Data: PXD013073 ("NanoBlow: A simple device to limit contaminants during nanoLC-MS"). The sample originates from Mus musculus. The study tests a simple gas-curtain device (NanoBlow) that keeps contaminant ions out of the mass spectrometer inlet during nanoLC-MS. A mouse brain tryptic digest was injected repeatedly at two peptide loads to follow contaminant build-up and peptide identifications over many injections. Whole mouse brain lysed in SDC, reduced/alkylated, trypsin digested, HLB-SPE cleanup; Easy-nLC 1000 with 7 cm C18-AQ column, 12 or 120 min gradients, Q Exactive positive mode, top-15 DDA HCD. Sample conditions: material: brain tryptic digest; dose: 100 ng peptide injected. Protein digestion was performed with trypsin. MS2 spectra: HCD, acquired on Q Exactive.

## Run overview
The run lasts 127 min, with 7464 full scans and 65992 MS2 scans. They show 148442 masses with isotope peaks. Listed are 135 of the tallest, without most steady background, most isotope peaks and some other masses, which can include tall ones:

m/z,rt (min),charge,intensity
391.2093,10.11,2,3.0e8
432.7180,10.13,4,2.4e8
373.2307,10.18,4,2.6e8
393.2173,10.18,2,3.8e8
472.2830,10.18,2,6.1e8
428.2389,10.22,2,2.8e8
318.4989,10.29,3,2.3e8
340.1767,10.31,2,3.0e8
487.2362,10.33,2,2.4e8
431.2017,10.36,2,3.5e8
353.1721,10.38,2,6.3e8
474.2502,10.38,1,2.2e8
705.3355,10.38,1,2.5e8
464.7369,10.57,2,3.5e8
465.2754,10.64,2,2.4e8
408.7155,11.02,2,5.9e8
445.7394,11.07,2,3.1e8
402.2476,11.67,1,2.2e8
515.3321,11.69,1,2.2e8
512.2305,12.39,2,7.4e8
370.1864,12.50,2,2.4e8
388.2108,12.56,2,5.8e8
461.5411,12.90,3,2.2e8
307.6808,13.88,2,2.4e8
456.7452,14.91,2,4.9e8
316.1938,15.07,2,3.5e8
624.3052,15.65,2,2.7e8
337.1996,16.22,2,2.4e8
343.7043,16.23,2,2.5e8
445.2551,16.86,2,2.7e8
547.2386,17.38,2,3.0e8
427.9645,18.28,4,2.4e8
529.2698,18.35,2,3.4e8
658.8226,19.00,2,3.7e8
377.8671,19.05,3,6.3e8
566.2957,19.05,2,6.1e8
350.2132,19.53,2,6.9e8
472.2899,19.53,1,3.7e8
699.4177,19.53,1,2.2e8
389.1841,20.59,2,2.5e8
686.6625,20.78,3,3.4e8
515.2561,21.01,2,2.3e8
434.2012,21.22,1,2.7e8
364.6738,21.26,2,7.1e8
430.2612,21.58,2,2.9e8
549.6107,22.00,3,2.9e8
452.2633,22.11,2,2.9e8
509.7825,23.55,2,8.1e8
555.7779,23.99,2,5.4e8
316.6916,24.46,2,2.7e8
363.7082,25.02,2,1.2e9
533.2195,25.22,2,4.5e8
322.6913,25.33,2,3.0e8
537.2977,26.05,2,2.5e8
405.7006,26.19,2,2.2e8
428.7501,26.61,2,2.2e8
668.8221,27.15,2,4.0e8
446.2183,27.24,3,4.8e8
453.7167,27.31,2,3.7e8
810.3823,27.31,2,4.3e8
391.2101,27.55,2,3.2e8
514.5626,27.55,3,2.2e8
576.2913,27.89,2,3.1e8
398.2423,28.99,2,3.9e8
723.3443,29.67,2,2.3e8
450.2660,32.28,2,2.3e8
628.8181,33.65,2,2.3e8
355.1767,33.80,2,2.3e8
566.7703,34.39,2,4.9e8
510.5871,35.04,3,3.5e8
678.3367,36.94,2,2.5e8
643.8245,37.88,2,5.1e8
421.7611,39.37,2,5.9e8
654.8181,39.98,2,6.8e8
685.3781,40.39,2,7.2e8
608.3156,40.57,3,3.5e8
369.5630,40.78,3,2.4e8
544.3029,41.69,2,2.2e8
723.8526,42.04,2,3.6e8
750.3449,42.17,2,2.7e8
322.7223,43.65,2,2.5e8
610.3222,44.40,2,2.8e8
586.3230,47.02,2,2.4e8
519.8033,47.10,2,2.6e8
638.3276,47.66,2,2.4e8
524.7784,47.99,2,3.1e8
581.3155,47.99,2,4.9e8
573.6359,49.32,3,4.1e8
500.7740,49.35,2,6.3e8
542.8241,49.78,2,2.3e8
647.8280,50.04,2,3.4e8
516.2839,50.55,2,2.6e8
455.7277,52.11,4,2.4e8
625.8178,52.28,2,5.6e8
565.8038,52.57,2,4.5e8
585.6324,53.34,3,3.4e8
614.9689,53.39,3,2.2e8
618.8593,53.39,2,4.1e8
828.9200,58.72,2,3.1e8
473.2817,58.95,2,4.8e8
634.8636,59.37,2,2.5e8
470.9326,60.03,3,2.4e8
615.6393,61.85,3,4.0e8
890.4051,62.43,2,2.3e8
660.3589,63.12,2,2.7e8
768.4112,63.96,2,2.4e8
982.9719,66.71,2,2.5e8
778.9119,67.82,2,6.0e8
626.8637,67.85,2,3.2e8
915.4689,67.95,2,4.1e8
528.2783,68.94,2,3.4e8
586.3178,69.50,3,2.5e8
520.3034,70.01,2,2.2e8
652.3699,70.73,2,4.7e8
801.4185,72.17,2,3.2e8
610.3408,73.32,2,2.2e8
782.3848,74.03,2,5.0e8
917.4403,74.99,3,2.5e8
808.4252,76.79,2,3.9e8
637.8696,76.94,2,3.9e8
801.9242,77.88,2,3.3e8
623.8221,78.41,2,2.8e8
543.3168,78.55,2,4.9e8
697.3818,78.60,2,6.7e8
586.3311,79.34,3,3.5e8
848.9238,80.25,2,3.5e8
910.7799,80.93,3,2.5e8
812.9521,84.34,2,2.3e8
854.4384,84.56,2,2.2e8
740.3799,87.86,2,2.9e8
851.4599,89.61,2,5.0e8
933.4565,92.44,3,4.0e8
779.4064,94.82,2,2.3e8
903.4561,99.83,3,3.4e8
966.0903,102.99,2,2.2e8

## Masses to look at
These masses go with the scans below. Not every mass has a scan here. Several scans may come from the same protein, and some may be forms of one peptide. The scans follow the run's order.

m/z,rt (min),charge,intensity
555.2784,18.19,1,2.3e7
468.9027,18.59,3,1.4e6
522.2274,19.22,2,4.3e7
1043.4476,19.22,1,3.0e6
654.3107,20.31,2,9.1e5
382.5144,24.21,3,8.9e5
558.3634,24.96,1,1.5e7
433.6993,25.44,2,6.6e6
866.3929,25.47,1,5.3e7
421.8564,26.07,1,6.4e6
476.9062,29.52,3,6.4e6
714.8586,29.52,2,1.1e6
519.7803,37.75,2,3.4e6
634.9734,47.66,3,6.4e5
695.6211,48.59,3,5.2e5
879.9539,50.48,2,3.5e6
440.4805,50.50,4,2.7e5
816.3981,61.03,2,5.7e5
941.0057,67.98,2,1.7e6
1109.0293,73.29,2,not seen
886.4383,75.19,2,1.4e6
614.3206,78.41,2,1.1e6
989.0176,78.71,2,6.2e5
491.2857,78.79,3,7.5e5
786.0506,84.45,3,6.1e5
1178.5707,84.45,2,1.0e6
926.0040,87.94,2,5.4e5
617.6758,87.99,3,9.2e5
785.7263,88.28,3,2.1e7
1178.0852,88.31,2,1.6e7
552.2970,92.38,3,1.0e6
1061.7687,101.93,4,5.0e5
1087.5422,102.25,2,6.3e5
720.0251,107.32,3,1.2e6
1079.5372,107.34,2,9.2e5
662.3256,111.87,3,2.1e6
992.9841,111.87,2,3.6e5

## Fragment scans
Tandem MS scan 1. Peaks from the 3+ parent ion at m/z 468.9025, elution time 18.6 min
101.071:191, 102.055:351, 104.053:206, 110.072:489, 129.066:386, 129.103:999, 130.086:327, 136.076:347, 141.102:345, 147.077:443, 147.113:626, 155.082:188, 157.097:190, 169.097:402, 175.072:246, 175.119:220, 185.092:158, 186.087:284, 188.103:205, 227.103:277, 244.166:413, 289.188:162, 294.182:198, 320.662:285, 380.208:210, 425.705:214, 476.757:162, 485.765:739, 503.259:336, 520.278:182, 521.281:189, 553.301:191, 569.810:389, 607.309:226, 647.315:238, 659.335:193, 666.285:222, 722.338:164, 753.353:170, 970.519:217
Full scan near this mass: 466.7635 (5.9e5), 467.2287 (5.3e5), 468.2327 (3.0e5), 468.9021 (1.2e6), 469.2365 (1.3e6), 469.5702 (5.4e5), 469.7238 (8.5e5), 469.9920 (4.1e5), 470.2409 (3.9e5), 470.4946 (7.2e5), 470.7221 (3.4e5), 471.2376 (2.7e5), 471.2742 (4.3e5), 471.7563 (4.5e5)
Candidate sequences:
- SSGNHGQALTYAAK: good
From: Serine racemase (Srr, Q9QZX7)
Matched peaks: 101.071 is immonium Q | 110.072 is immonium H | 129.103 is y1-H2O | 130.086 is y1-NH3 | 136.076 is immonium Y | 147.077 is a2 | 147.113 is y1 | 175.072 is b2 | 289.188 is y3 | 521.281 is y10-H2O++ | 553.301 is y5 | 607.309 is y12-NH3++ | 659.335 is y13++

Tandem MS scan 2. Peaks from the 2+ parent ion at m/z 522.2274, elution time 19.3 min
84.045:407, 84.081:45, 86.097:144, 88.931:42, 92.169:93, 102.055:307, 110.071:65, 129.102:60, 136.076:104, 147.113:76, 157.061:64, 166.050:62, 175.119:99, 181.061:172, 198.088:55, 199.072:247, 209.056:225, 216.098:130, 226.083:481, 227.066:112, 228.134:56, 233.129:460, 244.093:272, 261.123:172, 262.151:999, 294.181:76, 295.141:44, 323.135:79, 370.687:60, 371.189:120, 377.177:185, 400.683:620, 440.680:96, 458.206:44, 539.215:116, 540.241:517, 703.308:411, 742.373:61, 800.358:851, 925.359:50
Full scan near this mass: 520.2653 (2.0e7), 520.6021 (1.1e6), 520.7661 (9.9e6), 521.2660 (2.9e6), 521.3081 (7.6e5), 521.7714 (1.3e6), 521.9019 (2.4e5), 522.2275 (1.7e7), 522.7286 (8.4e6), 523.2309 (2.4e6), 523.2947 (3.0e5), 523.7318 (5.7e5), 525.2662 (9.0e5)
Candidate sequences:
- ENPYYDSR: firm
From: Clathrin heavy chain 1 (Cltc, Q68FD5)
Matched peaks: 84.045 is immonium E-H2O | 102.055 is a1 | 136.076 is immonium Y | 175.119 is y1 | 216.098 is a2 | 226.083 is b2-H2O | 227.066 is b2-NH3 | 233.129 is int. PY-CO | 244.093 is b2 | 261.123 is int. PY | 262.151 is y2 | 323.135 is b3-H2O | 377.177 is y3 | 400.683 is y6++ | 539.215 is int. PYYD | 540.241 is y4 | 703.308 is y5 | 800.358 is y6

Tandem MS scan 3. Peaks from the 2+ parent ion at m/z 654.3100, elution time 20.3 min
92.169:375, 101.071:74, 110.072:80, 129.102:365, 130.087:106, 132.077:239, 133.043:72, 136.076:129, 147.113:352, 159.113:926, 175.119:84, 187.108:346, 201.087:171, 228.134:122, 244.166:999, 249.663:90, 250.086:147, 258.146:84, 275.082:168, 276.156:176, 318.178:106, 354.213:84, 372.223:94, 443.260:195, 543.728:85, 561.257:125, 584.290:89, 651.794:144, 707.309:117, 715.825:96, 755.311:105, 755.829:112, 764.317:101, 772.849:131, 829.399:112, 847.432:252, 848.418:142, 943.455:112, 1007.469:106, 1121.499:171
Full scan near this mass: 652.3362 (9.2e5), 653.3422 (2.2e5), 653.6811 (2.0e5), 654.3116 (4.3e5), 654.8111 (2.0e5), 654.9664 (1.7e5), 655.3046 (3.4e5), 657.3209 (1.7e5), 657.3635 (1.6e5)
Candidate sequences:
- SVNC(+57.02)GTM(+15.99)VAQPK: firm
From: Septin (Septin7, E9Q1G8)
Matched peaks: 101.071 is immonium Q | 129.102 is y1-H2O | 130.087 is y1-NH3 | 133.043 is immonium C(cam) | 147.113 is y1 | 159.113 is a2 | 187.108 is b2 | 244.166 is y2 | 275.082 is int. NC(+57.02) | 354.213 is y3-H2O | 372.223 is y3 | 443.260 is y4 | 561.257 is y10++ | 847.432 is y8 | 1007.469 is y9 | 1121.499 is y10

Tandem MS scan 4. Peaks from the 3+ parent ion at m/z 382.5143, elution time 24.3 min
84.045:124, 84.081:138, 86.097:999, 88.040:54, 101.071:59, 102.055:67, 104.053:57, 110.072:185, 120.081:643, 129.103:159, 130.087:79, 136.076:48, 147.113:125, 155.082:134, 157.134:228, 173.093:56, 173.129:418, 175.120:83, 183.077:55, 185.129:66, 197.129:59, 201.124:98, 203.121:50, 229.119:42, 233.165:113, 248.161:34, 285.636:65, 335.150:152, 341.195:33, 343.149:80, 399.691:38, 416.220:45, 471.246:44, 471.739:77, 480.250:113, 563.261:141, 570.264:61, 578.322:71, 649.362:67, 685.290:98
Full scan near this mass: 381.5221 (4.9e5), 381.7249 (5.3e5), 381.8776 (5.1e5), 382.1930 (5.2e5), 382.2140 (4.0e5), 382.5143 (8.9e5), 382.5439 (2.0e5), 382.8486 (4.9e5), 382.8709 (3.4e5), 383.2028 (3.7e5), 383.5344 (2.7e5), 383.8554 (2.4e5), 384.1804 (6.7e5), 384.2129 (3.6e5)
Candidate sequences:
- EAFLN(+0.98)GGDGHK: firm
From: Cell adhesion molecule 4 (Cadm4, Q8R464)
Matched peaks: 84.045 is immonium E-H2O | 84.081 is immonium K-NH3 | 86.097 is immonium L/I | 88.040 is immonium D | 102.055 is a1 | 110.072 is immonium H | 120.081 is immonium F | 129.103 is y1-H2O | 130.087 is y1-NH3 | 147.113 is y1 | 173.093 is a2 | 183.077 is b2-H2O | 201.124 is int. LN(+0.98)-CO | 229.119 is int. LN(+0.98) | 285.636 is y6++ | 341.195 is y3 | 343.149 is y7++ | 399.691 is y8++ | 570.264 is y6 | 685.290 is y7

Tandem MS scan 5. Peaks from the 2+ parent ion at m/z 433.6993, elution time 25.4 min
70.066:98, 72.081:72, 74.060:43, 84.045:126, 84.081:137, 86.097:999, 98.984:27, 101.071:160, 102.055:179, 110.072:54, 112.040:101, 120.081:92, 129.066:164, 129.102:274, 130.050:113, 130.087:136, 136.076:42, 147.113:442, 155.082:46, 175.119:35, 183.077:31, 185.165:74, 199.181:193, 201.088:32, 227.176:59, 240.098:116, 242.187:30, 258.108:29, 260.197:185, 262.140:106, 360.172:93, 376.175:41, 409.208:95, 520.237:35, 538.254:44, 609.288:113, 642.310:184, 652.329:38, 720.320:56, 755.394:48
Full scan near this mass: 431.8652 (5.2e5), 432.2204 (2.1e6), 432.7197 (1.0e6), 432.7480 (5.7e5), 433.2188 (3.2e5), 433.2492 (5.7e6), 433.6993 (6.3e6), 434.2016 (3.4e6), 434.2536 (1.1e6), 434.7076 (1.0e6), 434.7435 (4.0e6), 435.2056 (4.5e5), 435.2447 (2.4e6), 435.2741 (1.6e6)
Candidate sequences:
- (+42.01)-SQAEFDK: firm
From: Acyl-CoA-binding protein (Dbi, P31786)
Matched peaks: 84.045 is immonium E-H2O | 84.081 is immonium K-NH3 | 101.071 is immonium Q | 102.055 is a1 | 120.081 is immonium F | 129.102 is y1-H2O | 130.050 is b1 | 130.087 is y1-NH3 | 147.113 is y1 | 240.098 is b2-H2O | 258.108 is b2 | 262.140 is y2 | 360.172 is y6-H2O++ | 409.208 is y3 | 520.237 is y4-H2O | 538.254 is y4 | 609.288 is y5 | 720.320 is y6-NH3

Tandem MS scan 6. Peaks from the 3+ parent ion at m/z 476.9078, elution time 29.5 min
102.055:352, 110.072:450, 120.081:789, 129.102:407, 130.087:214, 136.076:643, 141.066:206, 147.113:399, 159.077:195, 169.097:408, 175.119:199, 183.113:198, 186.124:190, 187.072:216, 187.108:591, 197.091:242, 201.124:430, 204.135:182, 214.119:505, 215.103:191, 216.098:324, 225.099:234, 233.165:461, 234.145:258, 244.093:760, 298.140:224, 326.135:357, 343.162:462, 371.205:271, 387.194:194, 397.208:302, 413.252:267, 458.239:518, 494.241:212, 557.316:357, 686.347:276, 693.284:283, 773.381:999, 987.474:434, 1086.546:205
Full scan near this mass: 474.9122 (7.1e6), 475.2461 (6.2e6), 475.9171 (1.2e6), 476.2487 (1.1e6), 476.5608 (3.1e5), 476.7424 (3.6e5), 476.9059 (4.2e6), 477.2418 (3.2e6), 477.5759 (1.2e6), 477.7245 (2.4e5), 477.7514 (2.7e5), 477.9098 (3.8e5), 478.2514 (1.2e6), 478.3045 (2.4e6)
Candidate sequences:
- VNEVDVSEVSHSK: firm
From: Disks large homolog 2 (Dlg2, Q91XM9)
Matched peaks: 102.055 is immonium E | 110.072 is immonium H | 129.102 is y1-H2O | 130.087 is y1-NH3 | 147.113 is y1 | 169.097 is int. VS-H2O | 186.124 is a2 | 187.108 is int. VS | 197.091 is b2-NH3 | 214.119 is b2 | 215.103 is int. VD | 216.098 is int. NE-CO | 225.099 is int. SH | 234.145 is y2 | 244.093 is int. NE | 326.135 is b3-NH3 | 343.162 is b3 | 371.205 is y3 | 387.194 is y7++ | 458.239 is y4 | 494.241 is y9++ | 686.347 is y6 | 773.381 is y7 | 987.474 is y9 | 1086.546 is y10

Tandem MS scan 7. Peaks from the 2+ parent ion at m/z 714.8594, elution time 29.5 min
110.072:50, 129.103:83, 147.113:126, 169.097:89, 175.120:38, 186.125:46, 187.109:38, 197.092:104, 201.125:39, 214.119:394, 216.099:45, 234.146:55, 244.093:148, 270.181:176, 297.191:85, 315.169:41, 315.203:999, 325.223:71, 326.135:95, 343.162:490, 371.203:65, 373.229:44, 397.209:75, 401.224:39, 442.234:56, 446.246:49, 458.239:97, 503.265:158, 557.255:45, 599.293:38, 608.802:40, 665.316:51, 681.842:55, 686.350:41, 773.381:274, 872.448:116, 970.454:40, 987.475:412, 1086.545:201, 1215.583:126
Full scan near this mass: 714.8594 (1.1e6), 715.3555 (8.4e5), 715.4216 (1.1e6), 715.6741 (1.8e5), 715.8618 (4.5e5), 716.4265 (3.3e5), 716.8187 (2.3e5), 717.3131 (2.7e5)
Same neutral mass as scan 6, in a different charge state and at about the same time. The peaks in common include scan 6's y1, y2, y3, y4, y6, y7, y9 and y10.
Candidate sequences:
- VNEVDVSEVSHSK: firm
From: Disks large homolog 2 (Dlg2, Q91XM9)
Matched peaks: 110.072 is immonium H | 129.103 is y1-H2O | 147.113 is y1 | 169.097 is int. VS-H2O | 186.125 is a2 | 187.109 is int. VS | 197.092 is b2-NH3 | 214.119 is b2 | 216.099 is int. NE-CO | 234.146 is y2 | 244.093 is int. NE | 315.169 is a3 | 326.135 is b3-NH3 | 343.162 is b3 | 371.203 is y3 | 442.234 is b4 | 458.239 is y4 | 557.255 is b5 | 599.293 is y11-H2O++ | 665.316 is y12++ | 686.350 is y6 | 773.381 is y7 | 872.448 is y8 | 970.454 is y9-NH3 | 987.475 is y9 | 1086.545 is y10 | 1215.583 is y11

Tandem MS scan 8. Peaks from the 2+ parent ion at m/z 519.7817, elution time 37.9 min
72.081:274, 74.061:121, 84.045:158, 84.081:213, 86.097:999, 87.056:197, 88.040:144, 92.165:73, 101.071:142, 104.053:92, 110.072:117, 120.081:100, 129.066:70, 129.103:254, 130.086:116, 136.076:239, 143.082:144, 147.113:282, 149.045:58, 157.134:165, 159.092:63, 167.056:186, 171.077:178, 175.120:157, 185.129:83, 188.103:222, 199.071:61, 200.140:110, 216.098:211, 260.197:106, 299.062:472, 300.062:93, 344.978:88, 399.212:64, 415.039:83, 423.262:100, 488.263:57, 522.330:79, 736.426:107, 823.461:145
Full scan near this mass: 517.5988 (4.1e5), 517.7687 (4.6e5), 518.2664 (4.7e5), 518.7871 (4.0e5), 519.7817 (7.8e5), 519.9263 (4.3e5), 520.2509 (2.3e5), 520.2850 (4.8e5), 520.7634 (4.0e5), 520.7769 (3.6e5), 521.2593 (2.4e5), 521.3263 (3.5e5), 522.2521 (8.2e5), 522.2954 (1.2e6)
Candidate sequences:
- NTSDVVYLK: firm
From: Disks large homolog 2 (Dlg2, Q91XM9)
Matched peaks: 72.081 is immonium V | 74.061 is immonium T | 84.081 is immonium K-NH3 | 86.097 is immonium L/I | 87.056 is a1 | 88.040 is immonium D | 129.103 is y1-H2O | 130.086 is y1-NH3 | 136.076 is immonium Y | 147.113 is y1 | 188.103 is a2 | 199.071 is b2-NH3 | 216.098 is b2 | 260.197 is y2 | 423.262 is y3 | 522.330 is y4 | 736.426 is y6 | 823.461 is y7

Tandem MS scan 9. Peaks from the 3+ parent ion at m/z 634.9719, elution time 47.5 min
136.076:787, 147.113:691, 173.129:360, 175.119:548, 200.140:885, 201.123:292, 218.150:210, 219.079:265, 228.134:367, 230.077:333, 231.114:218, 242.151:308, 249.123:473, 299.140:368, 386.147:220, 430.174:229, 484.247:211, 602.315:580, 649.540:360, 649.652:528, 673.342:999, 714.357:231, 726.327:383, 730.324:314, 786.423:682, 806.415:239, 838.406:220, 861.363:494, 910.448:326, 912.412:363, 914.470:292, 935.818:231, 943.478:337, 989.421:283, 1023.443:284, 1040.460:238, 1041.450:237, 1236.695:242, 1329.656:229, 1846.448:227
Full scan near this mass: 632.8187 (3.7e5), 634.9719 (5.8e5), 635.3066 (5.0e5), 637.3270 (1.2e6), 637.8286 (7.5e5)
Candidate sequences:
- RPFSQGLQQMMDHEAK: firm
From: Mitochondrial inner membrane m-AAA protease component paraplegin (Spg7, Q3ULF4)
Matched peaks: 147.113 is y1 | 200.140 is y2-H2O | 201.123 is y2-NH3 | 218.150 is y2 | 484.247 is y4 | 673.342 is b6 | 730.324 is y6 | 786.423 is b7 | 861.363 is y7 | 914.470 is b8 | 989.421 is y8

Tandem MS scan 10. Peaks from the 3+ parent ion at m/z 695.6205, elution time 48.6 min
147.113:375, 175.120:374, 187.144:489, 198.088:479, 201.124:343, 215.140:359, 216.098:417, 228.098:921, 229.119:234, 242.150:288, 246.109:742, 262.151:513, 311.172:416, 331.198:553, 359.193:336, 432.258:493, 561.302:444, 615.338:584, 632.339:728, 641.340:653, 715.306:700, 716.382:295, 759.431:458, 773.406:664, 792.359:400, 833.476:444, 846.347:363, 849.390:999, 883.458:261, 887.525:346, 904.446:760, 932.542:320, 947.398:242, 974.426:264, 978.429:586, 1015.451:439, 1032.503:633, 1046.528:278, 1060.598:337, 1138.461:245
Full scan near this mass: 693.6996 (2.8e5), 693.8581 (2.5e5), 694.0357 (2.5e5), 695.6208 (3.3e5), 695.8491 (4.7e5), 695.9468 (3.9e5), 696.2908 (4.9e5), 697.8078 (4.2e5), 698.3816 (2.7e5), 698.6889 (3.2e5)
Candidate sequences:
- HEFSVDMTC(+57.02)EGC(+57.02)AEAVSR: firm
From: Copper transport protein ATOX1 (Atox1, O08997)
Matched peaks: 175.120 is y1 | 262.151 is y2 | 432.258 is y4 | 561.302 is y5 | 632.339 is y6 | 715.306 is b6 | 846.347 is b7 | 849.390 is y8 | 947.398 is b8 | 978.429 is y9 | 1138.461 is y10
Looks chimeric with: SSAIQMGTPELEK (2+, m/z 695.85): 147.113 is y1 | 246.109 is b3 | 359.193 is b4 | 615.338 is y5 | 716.382 is y6 | 773.406 is y7 | 904.446 is y8 | 1032.503 is y9

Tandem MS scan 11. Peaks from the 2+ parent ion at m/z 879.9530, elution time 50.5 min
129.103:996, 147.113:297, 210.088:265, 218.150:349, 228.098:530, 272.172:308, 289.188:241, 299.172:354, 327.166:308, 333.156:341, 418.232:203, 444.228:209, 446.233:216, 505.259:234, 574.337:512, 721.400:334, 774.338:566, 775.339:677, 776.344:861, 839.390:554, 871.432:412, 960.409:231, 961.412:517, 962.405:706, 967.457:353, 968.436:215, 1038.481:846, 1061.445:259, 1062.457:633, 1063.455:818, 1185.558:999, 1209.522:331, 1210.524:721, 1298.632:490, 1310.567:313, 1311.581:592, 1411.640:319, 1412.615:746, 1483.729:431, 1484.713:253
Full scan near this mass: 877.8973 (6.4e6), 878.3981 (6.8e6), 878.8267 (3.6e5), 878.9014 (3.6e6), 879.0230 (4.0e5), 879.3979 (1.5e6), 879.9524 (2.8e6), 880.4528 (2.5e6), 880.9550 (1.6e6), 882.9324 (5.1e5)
Candidate sequences:
- KFNALFAQGNYSEAAK: firm
From: Clathrin heavy chain 1 (Cltc, Q68FD5)
Matched peaks: 129.103 is y1-H2O | 147.113 is y1 | 218.150 is y2 | 289.188 is y3 | 299.172 is int. NAL | 333.156 is int. FNA | 418.232 is y4 | 444.228 is b4-NH3 | 505.259 is y5 | 574.337 is b5 | 721.400 is b6 | 839.390 is y8 | 871.432 is precursor-NH3++ | 967.457 is y9 | 1038.481 is y10 | 1185.558 is y11 | 1298.632 is y12 | 1483.729 is y14

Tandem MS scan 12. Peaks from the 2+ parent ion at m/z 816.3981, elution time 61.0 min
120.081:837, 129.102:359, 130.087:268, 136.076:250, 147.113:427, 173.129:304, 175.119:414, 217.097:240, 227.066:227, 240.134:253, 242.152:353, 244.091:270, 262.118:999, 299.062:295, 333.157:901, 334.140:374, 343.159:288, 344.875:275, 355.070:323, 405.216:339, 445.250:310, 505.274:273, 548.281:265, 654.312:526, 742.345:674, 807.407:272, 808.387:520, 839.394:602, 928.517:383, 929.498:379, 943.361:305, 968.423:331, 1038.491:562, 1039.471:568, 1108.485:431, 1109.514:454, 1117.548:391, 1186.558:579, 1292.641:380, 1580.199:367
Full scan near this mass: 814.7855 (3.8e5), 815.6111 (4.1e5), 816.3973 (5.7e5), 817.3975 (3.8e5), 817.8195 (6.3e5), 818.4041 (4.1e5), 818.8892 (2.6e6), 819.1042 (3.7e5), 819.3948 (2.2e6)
Candidate sequences:
- FNALFAQ(+0.98)GNYSEAAK: good
From: Clathrin heavy chain 1 (Cltc, Q68FD5)
Matched peaks: 120.081 is immonium F | 129.102 is y1-H2O | 130.087 is y1-NH3 | 136.076 is immonium Y | 147.113 is y1 | 262.118 is b2 | 333.157 is b3 | 839.394 is y8 | 968.423 is y9 | 1039.471 is y10 | 1109.514 is b10-H2O | 1186.558 is y11

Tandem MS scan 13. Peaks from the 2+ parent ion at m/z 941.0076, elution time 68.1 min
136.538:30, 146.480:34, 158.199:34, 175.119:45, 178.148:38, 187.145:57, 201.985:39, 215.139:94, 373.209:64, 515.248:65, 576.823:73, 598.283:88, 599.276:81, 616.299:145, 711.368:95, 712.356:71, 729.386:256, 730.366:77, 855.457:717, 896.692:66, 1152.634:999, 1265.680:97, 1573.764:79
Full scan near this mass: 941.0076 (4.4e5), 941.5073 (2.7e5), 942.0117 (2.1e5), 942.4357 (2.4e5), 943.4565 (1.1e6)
Candidate sequences:
- TLASENIPSLPPGGELASK: good
From: Protein phosphatase 1A (Ppm1a, P49443)
Matched peaks: 187.145 is a2 | 215.139 is b2 | 373.209 is b4 | 576.823 is y12++ | 598.283 is b6-H2O | 599.276 is b6-NH3 | 616.299 is b6 | 711.368 is b7-H2O | 712.356 is b7-NH3 | 729.386 is b7 | 855.457 is y9 | 1152.634 is y12

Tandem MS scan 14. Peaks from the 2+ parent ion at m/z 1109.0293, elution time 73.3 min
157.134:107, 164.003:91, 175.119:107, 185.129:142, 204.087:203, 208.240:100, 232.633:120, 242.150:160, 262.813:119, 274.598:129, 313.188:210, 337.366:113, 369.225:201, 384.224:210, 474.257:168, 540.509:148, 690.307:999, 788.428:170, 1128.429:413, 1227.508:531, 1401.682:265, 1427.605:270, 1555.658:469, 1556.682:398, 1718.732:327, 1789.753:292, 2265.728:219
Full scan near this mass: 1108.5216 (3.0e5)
Candidate sequences:
- LAIQAYGASIVYC(+57.02)DPSDESR at M+2: good
From: Serine racemase (Srr, Q9QZX7)
Matched peaks: 157.134 is a2 | 175.119 is y1 | 185.129 is b2 | 242.150 is int. IQ | 313.188 is int. AIQ | 384.224 is int. AIQA | 690.307 is y6 | 788.428 is b8 | 1128.429 is y9 | 1227.508 is y10 | 1427.605 is y12 | 1555.658 is y14 | 1718.732 is y15 | 1789.753 is y16

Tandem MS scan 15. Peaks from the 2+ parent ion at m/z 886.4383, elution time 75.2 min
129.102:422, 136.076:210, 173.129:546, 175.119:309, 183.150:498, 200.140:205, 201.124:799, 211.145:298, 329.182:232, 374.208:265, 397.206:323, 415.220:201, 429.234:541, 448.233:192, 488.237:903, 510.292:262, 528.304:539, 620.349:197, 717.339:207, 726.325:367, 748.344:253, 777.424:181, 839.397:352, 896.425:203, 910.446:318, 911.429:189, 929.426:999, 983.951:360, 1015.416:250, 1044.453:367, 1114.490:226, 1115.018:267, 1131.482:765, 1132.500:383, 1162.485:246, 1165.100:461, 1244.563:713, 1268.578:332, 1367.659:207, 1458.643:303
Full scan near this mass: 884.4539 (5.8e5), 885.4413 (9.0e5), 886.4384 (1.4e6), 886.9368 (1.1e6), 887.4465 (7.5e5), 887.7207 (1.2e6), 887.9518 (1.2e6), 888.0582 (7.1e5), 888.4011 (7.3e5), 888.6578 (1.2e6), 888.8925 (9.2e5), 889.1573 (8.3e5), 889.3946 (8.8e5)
Candidate sequences:
- SLLDVISDPDAGTPEDK: firm
From: Sec1 family domain-containing protein 1 (Scfd1, Q8BRF7)
Matched peaks: 129.102 is y1-H2O | 173.129 is a2 | 201.124 is b2 | 415.220 is int. DVIS | 429.234 is b4 | 488.237 is y4 | 510.292 is b5-H2O | 528.304 is b5 | 717.339 is y7 | 929.426 is y9 | 1044.453 is y10 | 1131.482 is y11 | 1244.563 is y12 | 1458.643 is y14

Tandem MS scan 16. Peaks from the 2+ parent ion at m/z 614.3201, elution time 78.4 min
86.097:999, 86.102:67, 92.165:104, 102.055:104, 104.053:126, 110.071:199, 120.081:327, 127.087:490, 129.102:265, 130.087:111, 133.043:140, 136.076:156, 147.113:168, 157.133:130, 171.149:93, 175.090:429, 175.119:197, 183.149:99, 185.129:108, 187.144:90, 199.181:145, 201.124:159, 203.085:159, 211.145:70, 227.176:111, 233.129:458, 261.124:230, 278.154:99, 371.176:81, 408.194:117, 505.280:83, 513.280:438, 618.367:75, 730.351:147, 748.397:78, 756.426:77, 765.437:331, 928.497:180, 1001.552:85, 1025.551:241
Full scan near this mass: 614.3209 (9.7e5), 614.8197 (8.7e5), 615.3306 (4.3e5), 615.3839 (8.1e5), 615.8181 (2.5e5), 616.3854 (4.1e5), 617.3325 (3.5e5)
Candidate sequences:
- AMPYFIQVMK: firm
From: Clathrin heavy chain 1 (Cltc, Q68FD5)
Matched peaks: 86.097 is immonium L/I | 104.053 is immonium M | 120.081 is immonium F | 129.102 is y1-H2O | 130.087 is y1-NH3 | 136.076 is immonium Y | 147.113 is y1 | 175.090 is a2 | 203.085 is b2 | 261.124 is y2-NH3 | 278.154 is y2 | 408.194 is int. PYF | 505.280 is y4 | 513.280 is y8++ | 618.367 is y5 | 765.437 is y6 | 928.497 is y7 | 1025.551 is y8

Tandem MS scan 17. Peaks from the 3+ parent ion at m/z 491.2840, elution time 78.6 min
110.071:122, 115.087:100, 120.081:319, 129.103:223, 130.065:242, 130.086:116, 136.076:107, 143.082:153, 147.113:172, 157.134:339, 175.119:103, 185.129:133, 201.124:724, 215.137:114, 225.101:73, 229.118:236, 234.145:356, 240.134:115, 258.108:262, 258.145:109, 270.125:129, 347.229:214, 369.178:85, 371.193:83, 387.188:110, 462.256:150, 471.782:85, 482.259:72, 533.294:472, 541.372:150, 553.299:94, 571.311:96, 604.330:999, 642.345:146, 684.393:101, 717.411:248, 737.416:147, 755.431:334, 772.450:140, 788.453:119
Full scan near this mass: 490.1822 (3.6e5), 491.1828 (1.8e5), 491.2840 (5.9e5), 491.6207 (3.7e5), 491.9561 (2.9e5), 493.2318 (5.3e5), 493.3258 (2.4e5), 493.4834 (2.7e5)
Candidate sequences:
- EKEILAAIAADLSK: good
- EKEIALAIAADLSK: speculative
From: Aldehyde dehydrogenase family 3 member A2 (Aldh3a2, P47740)
Matched peaks (top candidate): 115.087 is int. AA-CO | 129.103 is y1-H2O | 130.086 is y1-NH3 | 143.082 is int. AA | 147.113 is y1 | 157.134 is int. LA-CO | 185.129 is int. LA | 201.124 is int. LS | 229.118 is int. DL | 234.145 is y2 | 240.134 is b2-H2O | 258.108 is int. AAD | 258.145 is b2 | 347.229 is y3 | 369.178 is b3-H2O | 371.193 is int. IAAD | 387.188 is b3 | 462.256 is y4 | 482.259 is b4-H2O | 533.294 is y5 | 604.330 is y6 | 684.393 is b6 | 717.411 is y7 | 737.416 is b7-H2O | 755.431 is b7 | 788.453 is y8

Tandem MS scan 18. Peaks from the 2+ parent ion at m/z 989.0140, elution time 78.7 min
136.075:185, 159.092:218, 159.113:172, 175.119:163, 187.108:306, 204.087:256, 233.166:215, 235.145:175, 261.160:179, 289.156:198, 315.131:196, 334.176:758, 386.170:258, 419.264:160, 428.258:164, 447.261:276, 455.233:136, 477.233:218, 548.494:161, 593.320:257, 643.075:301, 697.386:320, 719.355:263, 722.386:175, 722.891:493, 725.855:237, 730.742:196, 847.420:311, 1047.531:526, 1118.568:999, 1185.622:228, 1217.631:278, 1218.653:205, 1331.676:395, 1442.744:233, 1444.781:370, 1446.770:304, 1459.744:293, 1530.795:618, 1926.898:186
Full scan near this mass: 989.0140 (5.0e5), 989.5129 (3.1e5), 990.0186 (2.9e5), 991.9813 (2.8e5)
Candidate sequences:
- SVFIAQNVASLQELGGSEK: good
From: E3 ubiquitin-protein ligase UBR4 (Ubr4, A2AN08)
Matched peaks: 159.113 is a2 | 187.108 is b2 | 233.166 is int. FI-CO | 261.160 is int. FI | 334.176 is b3 | 419.264 is a4 | 447.261 is b4 | 477.233 is y5 | 719.355 is y7 | 847.420 is y8 | 1047.531 is y10 | 1118.568 is y11 | 1217.631 is y12 | 1331.676 is y13 | 1459.744 is y14 | 1530.795 is y15

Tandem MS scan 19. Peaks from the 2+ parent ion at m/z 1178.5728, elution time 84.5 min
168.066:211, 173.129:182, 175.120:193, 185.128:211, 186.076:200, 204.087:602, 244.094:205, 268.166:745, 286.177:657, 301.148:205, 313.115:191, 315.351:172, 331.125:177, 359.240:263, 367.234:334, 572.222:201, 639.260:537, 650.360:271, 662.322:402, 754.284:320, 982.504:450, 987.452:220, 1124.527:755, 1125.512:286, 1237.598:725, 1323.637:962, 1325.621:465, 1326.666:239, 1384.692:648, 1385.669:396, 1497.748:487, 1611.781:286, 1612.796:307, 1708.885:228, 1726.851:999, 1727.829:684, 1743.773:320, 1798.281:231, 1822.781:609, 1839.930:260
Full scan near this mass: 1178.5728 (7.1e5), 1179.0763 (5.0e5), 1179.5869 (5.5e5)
Candidate sequences:
- SVNESLNN(+0.98)LFITEEDYQALR: good
From: Clathrin heavy chain 1 (Cltc, Q68FD5)
Matched peaks: 175.120 is y1 | 301.148 is b3 | 313.115 is int. NES-H2O | 331.125 is int. NES | 359.240 is y3 | 650.360 is y5 | 1124.527 is y9 | 1237.598 is y10 | 1384.692 is y11 | 1497.748 is y12 | 1612.796 is y13 | 1726.851 is y14 | 1839.930 is y15

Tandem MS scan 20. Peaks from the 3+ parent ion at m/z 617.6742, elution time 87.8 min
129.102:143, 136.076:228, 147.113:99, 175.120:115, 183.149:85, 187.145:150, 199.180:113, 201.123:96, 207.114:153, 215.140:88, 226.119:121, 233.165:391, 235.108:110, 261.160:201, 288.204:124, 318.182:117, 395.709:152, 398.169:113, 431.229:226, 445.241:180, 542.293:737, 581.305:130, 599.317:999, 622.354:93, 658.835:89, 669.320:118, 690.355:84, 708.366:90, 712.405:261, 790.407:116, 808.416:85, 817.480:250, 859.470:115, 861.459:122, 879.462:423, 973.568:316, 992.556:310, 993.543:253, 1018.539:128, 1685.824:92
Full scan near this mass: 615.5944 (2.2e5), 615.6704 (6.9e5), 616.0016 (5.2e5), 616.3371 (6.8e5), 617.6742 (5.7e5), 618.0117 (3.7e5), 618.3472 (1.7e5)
Candidate sequences:
- PLPQGDVTALFLGPPGSGK: firm
From: Immunity-related GTPase family Q protein (Irgq, Q8VIM9)
Matched peaks: 129.102 is y1-H2O | 147.113 is y1 | 183.149 is a2 | 201.123 is int. VT | 226.119 is int. PQ | 233.165 is int. LF-CO | 261.160 is int. LF | 318.182 is int. FLG | 398.169 is int. PQGD | 445.241 is y5 | 542.293 is y6 | 581.305 is y7-H2O | 599.317 is y7 | 622.354 is y13++ | 690.355 is b7-NH3 | 708.366 is y15++ | 712.405 is y8 | 790.407 is b8-H2O | 808.416 is b8 | 859.470 is y9 | 861.459 is b9-H2O | 879.462 is b9 | 992.556 is b10

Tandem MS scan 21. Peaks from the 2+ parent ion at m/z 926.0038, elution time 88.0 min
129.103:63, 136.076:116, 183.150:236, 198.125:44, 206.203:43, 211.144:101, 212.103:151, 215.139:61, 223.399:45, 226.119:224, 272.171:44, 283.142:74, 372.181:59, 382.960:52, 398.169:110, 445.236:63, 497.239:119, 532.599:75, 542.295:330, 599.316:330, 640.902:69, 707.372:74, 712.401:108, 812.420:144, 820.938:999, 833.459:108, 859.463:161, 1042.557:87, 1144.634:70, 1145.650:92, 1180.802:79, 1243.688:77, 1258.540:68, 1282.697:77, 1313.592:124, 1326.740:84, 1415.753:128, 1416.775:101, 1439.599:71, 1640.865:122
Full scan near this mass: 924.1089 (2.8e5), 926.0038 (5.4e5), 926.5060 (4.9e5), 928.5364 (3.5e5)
The same neutral mass as scan 20, at another charge and at about the same time. Recurring here: that scan's y5, y6, y7, y8 and y9.
Candidate sequences:
- PLPQGDVTALFLGPPGSGK: firm
From: Immunity-related GTPase family Q protein (Irgq, Q8VIM9)
Matched peaks: 129.103 is y1-H2O | 183.150 is a2 | 198.125 is int. PQ-CO | 211.144 is b2 | 226.119 is int. PQ | 283.142 is int. PQG | 398.169 is int. PQGD | 445.236 is y5 | 497.239 is int. PQGDV | 542.295 is y6 | 599.316 is y7 | 707.372 is b7 | 712.401 is y8 | 812.420 is y17-NH3++ | 820.938 is y17++ | 859.463 is y9 | 1144.634 is y12 | 1243.688 is y13 | 1415.753 is y15 | 1640.865 is y17

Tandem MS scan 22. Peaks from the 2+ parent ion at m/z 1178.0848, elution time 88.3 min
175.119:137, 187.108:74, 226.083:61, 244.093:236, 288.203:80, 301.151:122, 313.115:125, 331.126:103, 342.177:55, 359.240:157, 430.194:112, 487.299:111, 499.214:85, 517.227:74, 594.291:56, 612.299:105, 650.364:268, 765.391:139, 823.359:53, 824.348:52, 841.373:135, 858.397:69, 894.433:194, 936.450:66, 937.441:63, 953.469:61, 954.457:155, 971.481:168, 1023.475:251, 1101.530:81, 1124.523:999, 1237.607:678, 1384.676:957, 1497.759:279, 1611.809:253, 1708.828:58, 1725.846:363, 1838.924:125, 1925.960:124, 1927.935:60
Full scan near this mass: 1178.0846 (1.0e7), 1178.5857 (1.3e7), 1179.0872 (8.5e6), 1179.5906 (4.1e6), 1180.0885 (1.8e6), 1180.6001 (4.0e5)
Against scan 19, the neutral mass is about 0.98 Da lighter. Recurring here: scan 19's b3, y1, y3, y5, y9, y10, y11 and y12. Shifted by that mass: scan 19's y13 to 1611.809, y14 to 1725.846, y15 to 1838.924.
Candidate sequences:
- SVNESLNNLFITEEDYQALR: firm
From: Clathrin heavy chain 1 (Cltc, Q68FD5)
Matched peaks: 175.119 is y1 | 187.108 is b2 | 226.083 is int. NE-H2O | 244.093 is int. NE | 288.203 is y2 | 301.151 is b3 | 313.115 is int. NES-H2O | 331.126 is int. NES | 342.177 is int. LNN | 359.240 is y3 | 430.194 is b4 | 487.299 is y4 | 499.214 is b5-H2O | 517.227 is b5 | 612.299 is b6-H2O | 650.364 is y5 | 765.391 is y6 | 841.373 is b8-NH3 | 858.397 is b8 | 894.433 is y7 | 953.469 is b9-H2O | 954.457 is b9-NH3 | 971.481 is b9 | 1023.475 is y8 | 1101.530 is b10-NH3 | 1124.523 is y9 | 1237.607 is y10 | 1384.676 is y11 | 1497.759 is y12 | 1611.809 is y13 | 1708.828 is y14-NH3 | 1725.846 is y14 | 1838.924 is y15 | 1925.960 is y16

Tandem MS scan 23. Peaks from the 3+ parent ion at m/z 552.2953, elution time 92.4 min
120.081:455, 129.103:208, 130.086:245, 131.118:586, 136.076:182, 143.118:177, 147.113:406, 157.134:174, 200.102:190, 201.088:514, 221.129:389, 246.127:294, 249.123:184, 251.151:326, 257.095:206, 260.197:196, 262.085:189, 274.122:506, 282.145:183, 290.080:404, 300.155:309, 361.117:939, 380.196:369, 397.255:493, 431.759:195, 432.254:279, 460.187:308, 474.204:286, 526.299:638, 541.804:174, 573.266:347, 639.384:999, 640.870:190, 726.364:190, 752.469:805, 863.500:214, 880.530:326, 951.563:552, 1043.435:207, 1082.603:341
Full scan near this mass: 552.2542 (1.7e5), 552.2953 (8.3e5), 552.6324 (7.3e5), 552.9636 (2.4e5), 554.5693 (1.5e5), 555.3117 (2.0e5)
Candidate sequences:
- LC(+57.02)EAVMAQILEHLK: firm
From: VPS35 endosomal protein-sorting factor-like (Vps35l, Q8BWQ6)
Matched peaks: 129.103 is y1-H2O | 130.086 is y1-NH3 | 147.113 is y1 | 200.102 is int. AQ | 201.088 is int. EA | 246.127 is a2 | 251.151 is int. HL | 260.197 is y2 | 262.085 is int. C(+57.02)E-CO | 274.122 is b2 | 282.145 is int. EAV-H2O | 290.080 is int. C(+57.02)E | 300.155 is int. EAV | 361.117 is int. C(+57.02)EA | 380.196 is int. LEH | 397.255 is y3 | 431.759 is y7-H2O++ | 432.254 is y7-NH3++ | 460.187 is int. C(+57.02)EAV | 474.204 is b4 | 526.299 is y4 | 541.804 is y9++ | 573.266 is b5 | 639.384 is y5 | 752.469 is y6 | 863.500 is y7-NH3 | 880.530 is y7 | 951.563 is y8 | 1082.603 is y9

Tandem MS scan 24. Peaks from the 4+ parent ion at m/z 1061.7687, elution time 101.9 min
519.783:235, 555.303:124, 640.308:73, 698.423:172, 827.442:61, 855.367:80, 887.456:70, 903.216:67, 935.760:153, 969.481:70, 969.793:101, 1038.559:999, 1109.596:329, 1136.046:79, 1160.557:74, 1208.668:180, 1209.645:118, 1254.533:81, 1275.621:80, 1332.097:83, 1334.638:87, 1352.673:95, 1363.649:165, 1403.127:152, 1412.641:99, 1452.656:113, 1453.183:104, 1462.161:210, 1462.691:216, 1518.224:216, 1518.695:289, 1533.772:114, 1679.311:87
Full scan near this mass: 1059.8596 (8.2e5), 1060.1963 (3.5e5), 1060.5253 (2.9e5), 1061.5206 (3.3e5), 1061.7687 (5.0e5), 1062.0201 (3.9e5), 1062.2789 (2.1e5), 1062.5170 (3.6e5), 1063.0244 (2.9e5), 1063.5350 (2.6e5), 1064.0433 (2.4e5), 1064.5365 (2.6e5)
Candidate sequences:
- LEDEGGYFC(+57.02)QLYTEDTHHQ(+0.98)IATLTVLVAPENPVVEVR: speculative
- LEDEGGYFC(+57.02)Q(+0.98)LYTEDTHHQIATLTVLVAPENPVVEVR: speculative
- LEDEGGYFC(+57.02)QLYTEDTHHQIATLTVLVAPENPVVEVR at M+1: speculative
From: Cell adhesion molecule 4 (Cadm4, Q8R464), if the peptide is right
Matched peaks (top candidate): 519.783 is y9++ | 555.303 is y10++ | 698.423 is y6 | 1038.559 is y9 | 1109.596 is y10 | 1208.668 is y11 | 1334.638 is y35+++ | 1412.641 is b24++ | 1462.161 is b25++ | 1518.695 is b26++

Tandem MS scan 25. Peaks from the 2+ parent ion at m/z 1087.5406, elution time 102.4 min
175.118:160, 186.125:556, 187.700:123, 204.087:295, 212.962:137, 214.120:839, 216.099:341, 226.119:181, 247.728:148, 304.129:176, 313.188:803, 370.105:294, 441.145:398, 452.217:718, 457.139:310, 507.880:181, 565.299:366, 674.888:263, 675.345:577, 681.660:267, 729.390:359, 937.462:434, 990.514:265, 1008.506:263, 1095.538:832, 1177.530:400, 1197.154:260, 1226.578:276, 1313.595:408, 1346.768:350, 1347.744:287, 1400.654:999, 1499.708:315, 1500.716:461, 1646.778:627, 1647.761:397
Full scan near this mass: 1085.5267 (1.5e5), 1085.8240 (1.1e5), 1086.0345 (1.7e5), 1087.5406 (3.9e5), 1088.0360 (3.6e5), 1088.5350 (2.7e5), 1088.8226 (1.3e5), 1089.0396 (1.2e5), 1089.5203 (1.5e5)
Candidate sequences:
- NVVSQFVSSMSASADVLAM(+15.99)SK: firm
From: Cytochrome b-c1 complex subunit Rieske, mitochondrial (Uqcrfs1, Q9CR68)
Matched peaks: 186.125 is a2 | 214.120 is b2 | 216.099 is int. SQ | 313.188 is b3 | 452.217 is y4 | 565.299 is y5 | 675.345 is b6 | 937.462 is y9 | 1008.506 is y10 | 1095.538 is y11 | 1226.578 is y12 | 1313.595 is y13 | 1400.654 is y14 | 1499.708 is y15 | 1500.716 is y15 iso1 | 1646.778 is y16

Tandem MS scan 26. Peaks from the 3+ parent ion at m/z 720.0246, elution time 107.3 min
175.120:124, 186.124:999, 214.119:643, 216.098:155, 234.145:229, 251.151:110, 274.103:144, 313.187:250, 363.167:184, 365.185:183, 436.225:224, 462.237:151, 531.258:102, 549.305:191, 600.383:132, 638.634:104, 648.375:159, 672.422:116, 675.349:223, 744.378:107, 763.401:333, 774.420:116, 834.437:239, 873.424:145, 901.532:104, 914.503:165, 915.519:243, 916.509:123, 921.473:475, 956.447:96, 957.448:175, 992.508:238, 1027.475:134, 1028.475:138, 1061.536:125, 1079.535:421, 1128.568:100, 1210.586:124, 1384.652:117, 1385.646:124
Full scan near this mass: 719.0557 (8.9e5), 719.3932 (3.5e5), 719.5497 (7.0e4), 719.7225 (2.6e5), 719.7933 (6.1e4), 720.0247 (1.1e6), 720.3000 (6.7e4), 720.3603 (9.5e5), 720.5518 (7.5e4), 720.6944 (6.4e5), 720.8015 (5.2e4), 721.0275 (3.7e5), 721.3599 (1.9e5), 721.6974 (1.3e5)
Compared with scan 25, the neutral mass is about 16.01 Da lighter. The peaks in common include that scan's b2, b3 and b6. Moved by the same mass: that scan's y10 to 992.508, y12 to 1210.586, y14 to 1384.652.
Candidate sequences:
- NVVSQFVSSMSASADVLAMSK: firm
From: Cytochrome b-c1 complex subunit Rieske, mitochondrial (Uqcrfs1, Q9CR68)
Matched peaks: 186.124 is a2 | 214.119 is b2 | 216.098 is int. SQ | 234.145 is y2 | 274.103 is int. SAD | 313.187 is b3 | 363.167 is int. SQF | 365.185 is y3 | 436.225 is y4 | 462.237 is int. VSQF | 549.305 is y5 | 648.375 is y6 | 675.349 is b6 | 763.401 is y7 | 774.420 is b7 | 834.437 is y8 | 921.473 is y9 | 992.508 is y10 | 1061.536 is y11-H2O | 1079.535 is b10 | 1210.586 is y12 | 1384.652 is y14 | 1385.646 is y14 iso1

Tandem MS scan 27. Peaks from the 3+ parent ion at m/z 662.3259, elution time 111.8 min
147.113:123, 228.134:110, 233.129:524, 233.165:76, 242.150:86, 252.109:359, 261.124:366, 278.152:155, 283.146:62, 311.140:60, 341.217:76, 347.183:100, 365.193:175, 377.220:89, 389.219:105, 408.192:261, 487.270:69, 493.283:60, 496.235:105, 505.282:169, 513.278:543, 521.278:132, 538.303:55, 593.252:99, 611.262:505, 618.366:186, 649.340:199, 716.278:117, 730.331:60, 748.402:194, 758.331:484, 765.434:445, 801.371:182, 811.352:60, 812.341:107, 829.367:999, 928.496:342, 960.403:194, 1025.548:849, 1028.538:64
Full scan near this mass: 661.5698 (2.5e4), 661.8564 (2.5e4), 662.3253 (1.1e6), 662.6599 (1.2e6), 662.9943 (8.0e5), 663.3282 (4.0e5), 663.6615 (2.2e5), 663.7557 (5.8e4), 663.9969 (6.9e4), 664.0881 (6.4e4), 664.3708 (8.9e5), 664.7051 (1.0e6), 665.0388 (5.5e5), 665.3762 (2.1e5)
Against scan 16, this peptide measures about 757.33 Da heavier. Shared peaks include that scan's y1, y2, y4, y5, y6, y7, y8 and y8++. Shifted by that mass: that scan's b2 to 960.403 (b8 here).
Candidate sequences:
- HNIMDFAMPYFIQVMK: firm
From: Clathrin heavy chain 1 (Cltc, Q68FD5)
Matched peaks: 147.113 is y1 | 228.134 is int. NI | 242.150 is int. IQ | 252.109 is b2 | 261.124 is y2-NH3 | 278.152 is y2 | 283.146 is int. YF-CO | 311.140 is int. YF | 341.217 is int. IQV | 347.183 is b3-H2O | 365.193 is b3 | 377.220 is y3 | 389.219 is int. FIQ | 408.192 is int. PYF | 487.270 is y4-H2O | 496.235 is b4 | 505.282 is y4 | 513.278 is y8++ | 521.278 is int. PYFI | 593.252 is b5-H2O | 611.262 is b5 | 618.366 is y5 | 730.331 is a6 | 748.402 is y6-NH3 | 758.331 is b6 | 765.434 is y6 | 801.371 is a7 | 811.352 is b7-H2O | 812.341 is b7-NH3 | 829.367 is b7 | 928.496 is y7 | 960.403 is b8 | 1025.548 is y8

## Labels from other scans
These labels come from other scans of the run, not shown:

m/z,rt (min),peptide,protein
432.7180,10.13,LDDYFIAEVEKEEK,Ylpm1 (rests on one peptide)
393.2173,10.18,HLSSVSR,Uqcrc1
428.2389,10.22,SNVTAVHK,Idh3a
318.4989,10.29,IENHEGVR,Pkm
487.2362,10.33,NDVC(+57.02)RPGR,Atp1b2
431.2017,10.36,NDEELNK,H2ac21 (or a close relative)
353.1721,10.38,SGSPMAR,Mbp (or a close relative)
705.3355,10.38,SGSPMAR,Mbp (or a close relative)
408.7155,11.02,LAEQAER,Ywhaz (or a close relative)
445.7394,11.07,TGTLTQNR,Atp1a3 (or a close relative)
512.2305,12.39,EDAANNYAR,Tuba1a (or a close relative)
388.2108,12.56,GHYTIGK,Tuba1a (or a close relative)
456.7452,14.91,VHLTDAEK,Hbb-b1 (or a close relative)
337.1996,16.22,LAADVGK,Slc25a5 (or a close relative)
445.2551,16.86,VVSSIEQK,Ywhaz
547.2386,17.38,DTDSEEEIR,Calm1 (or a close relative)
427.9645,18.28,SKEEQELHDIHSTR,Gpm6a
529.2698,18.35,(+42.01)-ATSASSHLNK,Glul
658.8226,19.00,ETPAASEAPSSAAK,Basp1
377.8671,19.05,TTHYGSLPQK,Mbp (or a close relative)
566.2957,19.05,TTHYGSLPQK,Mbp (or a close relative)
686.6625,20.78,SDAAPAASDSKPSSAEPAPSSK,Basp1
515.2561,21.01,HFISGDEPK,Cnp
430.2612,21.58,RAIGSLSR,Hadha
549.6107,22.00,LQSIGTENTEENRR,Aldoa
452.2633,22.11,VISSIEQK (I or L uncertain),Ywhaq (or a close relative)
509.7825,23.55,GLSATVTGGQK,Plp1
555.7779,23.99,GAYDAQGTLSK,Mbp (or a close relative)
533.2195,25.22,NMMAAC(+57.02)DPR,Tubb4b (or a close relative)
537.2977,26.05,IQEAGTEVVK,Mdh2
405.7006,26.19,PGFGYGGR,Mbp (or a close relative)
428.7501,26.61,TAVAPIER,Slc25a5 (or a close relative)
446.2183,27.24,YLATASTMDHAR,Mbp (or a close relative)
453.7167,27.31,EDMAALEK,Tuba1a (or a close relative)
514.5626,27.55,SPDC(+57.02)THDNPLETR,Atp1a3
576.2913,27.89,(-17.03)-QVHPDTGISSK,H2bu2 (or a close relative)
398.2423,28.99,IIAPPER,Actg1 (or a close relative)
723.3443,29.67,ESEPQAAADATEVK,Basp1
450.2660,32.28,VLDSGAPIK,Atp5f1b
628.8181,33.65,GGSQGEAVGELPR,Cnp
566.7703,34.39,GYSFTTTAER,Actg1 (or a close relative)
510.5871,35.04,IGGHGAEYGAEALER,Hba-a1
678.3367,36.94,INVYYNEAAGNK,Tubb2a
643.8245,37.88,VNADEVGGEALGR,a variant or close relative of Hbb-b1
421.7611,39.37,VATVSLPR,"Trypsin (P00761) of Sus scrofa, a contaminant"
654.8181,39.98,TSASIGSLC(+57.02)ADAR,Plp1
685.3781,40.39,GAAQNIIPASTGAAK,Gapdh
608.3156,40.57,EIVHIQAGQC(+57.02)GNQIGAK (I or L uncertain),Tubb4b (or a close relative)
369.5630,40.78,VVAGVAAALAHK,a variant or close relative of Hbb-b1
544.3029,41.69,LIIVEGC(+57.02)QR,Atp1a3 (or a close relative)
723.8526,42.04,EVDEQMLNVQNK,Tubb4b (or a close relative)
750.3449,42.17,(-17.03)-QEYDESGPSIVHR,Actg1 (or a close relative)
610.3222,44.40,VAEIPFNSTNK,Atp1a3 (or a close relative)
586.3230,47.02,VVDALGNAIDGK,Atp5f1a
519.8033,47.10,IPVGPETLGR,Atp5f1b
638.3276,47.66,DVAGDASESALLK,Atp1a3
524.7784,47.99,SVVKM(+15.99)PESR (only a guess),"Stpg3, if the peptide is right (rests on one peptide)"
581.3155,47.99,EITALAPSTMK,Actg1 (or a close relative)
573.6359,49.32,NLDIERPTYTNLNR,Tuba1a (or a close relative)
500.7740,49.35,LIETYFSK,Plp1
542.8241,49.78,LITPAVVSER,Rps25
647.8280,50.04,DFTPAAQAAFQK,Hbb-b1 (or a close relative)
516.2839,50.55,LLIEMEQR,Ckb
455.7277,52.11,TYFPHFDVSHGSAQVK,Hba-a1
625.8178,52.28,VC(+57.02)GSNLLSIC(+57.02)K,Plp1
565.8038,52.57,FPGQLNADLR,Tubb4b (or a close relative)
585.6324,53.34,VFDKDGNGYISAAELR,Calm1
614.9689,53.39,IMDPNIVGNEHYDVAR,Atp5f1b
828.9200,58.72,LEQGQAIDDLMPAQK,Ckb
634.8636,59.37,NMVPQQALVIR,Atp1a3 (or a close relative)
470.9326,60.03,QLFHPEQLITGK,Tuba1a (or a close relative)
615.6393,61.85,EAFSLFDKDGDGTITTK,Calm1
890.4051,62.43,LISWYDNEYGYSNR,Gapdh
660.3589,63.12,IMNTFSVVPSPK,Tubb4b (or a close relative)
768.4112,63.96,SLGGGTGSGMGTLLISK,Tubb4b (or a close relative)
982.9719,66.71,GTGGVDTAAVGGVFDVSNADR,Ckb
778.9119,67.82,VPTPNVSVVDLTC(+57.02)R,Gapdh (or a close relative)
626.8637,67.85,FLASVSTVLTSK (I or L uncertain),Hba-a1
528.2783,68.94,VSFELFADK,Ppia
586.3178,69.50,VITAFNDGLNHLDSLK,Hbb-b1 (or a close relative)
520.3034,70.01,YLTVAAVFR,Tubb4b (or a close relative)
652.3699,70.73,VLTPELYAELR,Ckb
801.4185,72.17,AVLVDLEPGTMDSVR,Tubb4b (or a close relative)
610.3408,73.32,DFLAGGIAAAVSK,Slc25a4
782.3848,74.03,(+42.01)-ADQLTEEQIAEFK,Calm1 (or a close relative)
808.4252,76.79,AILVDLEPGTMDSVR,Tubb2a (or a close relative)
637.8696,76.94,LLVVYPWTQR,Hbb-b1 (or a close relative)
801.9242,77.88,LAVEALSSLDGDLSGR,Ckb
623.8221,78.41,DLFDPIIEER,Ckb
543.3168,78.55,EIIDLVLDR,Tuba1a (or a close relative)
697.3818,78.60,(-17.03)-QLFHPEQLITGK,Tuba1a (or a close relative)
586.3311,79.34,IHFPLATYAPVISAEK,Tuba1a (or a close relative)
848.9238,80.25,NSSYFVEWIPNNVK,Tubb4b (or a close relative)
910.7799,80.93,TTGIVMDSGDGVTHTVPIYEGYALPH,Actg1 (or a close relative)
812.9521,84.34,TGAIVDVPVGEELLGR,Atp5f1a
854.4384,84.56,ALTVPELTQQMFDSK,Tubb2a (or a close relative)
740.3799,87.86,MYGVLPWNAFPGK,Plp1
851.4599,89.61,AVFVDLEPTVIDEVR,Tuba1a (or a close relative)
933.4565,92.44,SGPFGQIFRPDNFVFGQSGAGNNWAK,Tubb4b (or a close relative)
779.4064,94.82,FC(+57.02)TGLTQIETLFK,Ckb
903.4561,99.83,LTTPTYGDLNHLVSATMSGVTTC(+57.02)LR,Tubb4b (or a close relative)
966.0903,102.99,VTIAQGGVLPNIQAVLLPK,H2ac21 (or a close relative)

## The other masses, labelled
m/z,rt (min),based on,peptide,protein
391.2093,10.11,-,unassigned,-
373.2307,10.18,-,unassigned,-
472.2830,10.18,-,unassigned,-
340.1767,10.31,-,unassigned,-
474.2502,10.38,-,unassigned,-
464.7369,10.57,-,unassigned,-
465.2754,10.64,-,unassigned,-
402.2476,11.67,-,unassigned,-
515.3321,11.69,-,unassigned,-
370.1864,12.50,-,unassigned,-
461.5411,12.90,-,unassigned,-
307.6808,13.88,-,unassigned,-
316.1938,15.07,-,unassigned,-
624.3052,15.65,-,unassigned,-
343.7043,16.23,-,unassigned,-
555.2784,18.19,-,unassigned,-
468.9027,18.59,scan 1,SSGNHGQALTYAAK,Srr
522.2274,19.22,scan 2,ENPYYDSR,Cltc
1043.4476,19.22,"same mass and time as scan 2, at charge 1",ENPYYDSR,Cltc
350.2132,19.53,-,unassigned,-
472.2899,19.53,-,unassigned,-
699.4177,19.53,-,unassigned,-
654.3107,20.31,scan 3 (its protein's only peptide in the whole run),SVNC(+57.02)GTM(+15.99)VAQPK,Septin7 (rests on one peptide)
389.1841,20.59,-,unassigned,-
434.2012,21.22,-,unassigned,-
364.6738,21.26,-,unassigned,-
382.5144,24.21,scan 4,EAFLN(+0.98)GGDGHK,Cadm4
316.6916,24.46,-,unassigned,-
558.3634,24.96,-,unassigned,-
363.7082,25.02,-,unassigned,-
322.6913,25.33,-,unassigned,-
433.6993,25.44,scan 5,(+42.01)-SQAEFDK,Dbi
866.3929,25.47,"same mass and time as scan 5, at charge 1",(+42.01)-SQAEFDK,Dbi
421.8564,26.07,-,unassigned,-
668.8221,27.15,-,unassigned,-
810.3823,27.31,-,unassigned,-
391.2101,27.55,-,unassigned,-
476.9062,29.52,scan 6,VNEVDVSEVSHSK,Dlg2
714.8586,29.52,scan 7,VNEVDVSEVSHSK,Dlg2
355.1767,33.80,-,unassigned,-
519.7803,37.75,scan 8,NTSDVVYLK,Dlg2
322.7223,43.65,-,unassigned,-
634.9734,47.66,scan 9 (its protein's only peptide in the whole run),RPFSQGLQQMMDHEAK,Spg7 (rests on one peptide)
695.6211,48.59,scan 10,HEFSVDMTC(+57.02)EGC(+57.02)AEAVSR,Atox1
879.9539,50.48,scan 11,KFNALFAQGNYSEAAK,Cltc
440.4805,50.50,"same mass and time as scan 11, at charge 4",KFNALFAQGNYSEAAK,Cltc
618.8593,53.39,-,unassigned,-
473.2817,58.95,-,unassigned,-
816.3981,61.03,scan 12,FNALFAQ(+0.98)GNYSEAAK,Cltc
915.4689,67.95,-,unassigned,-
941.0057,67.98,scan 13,TLASENIPSLPPGGELASK,Ppm1a
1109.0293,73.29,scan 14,LAIQAYGASIVYC(+57.02)DPSDESR at M+2,Srr
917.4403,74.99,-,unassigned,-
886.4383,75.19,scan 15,SLLDVISDPDAGTPEDK,Scfd1
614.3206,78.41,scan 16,AMPYFIQVMK,Cltc
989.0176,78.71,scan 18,SVFIAQNVASLQELGGSEK,Ubr4
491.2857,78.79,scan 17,EKEILAAIAADLSK,Aldh3a2
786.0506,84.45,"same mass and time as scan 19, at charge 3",SVNESLNN(+0.98)LFITEEDYQALR,Cltc
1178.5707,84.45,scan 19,SVNESLNN(+0.98)LFITEEDYQALR,Cltc
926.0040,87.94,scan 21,PLPQGDVTALFLGPPGSGK,Irgq
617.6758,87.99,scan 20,PLPQGDVTALFLGPPGSGK,Irgq
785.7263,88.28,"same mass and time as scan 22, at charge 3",SVNESLNNLFITEEDYQALR,Cltc
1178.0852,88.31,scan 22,SVNESLNNLFITEEDYQALR,Cltc
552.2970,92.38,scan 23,LC(+57.02)EAVMAQILEHLK,Vps35l
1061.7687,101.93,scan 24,LEDEGGYFC(+57.02)QLYTEDTHHQ(+0.98)IATLTVLVAPENPVVEVR (only a guess),"Cadm4, if the peptide is right"
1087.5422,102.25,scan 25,NVVSQFVSSMSASADVLAM(+15.99)SK,Uqcrfs1
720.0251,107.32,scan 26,NVVSQFVSSMSASADVLAMSK,Uqcrfs1
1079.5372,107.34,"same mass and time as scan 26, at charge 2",NVVSQFVSSMSASADVLAMSK,Uqcrfs1
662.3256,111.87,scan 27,HNIMDFAMPYFIQVMK,Cltc
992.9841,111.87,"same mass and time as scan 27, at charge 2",HNIMDFAMPYFIQVMK,Cltc

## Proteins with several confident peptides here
- Scans 1 and 14: 2 peptides of Serine racemase (Srr, Q9QZX7). These scans cover residues 83-96 and 116-135 of its 339 residues.
- Scans 2, 11, 12, 16, 19, 22 and 27: 6 peptides of Clathrin heavy chain 1 (Cltc, Q68FD5). These scans cover residues 367-382, 896-903, 1462-1481 and 1589-1604 of its 1675 residues.
- Scans 6, 7 and 8: 2 peptides of Disks large homolog 2 (Dlg2, Q91XM9). These scans cover residues 153-165 and 267-275 of its 852 residues.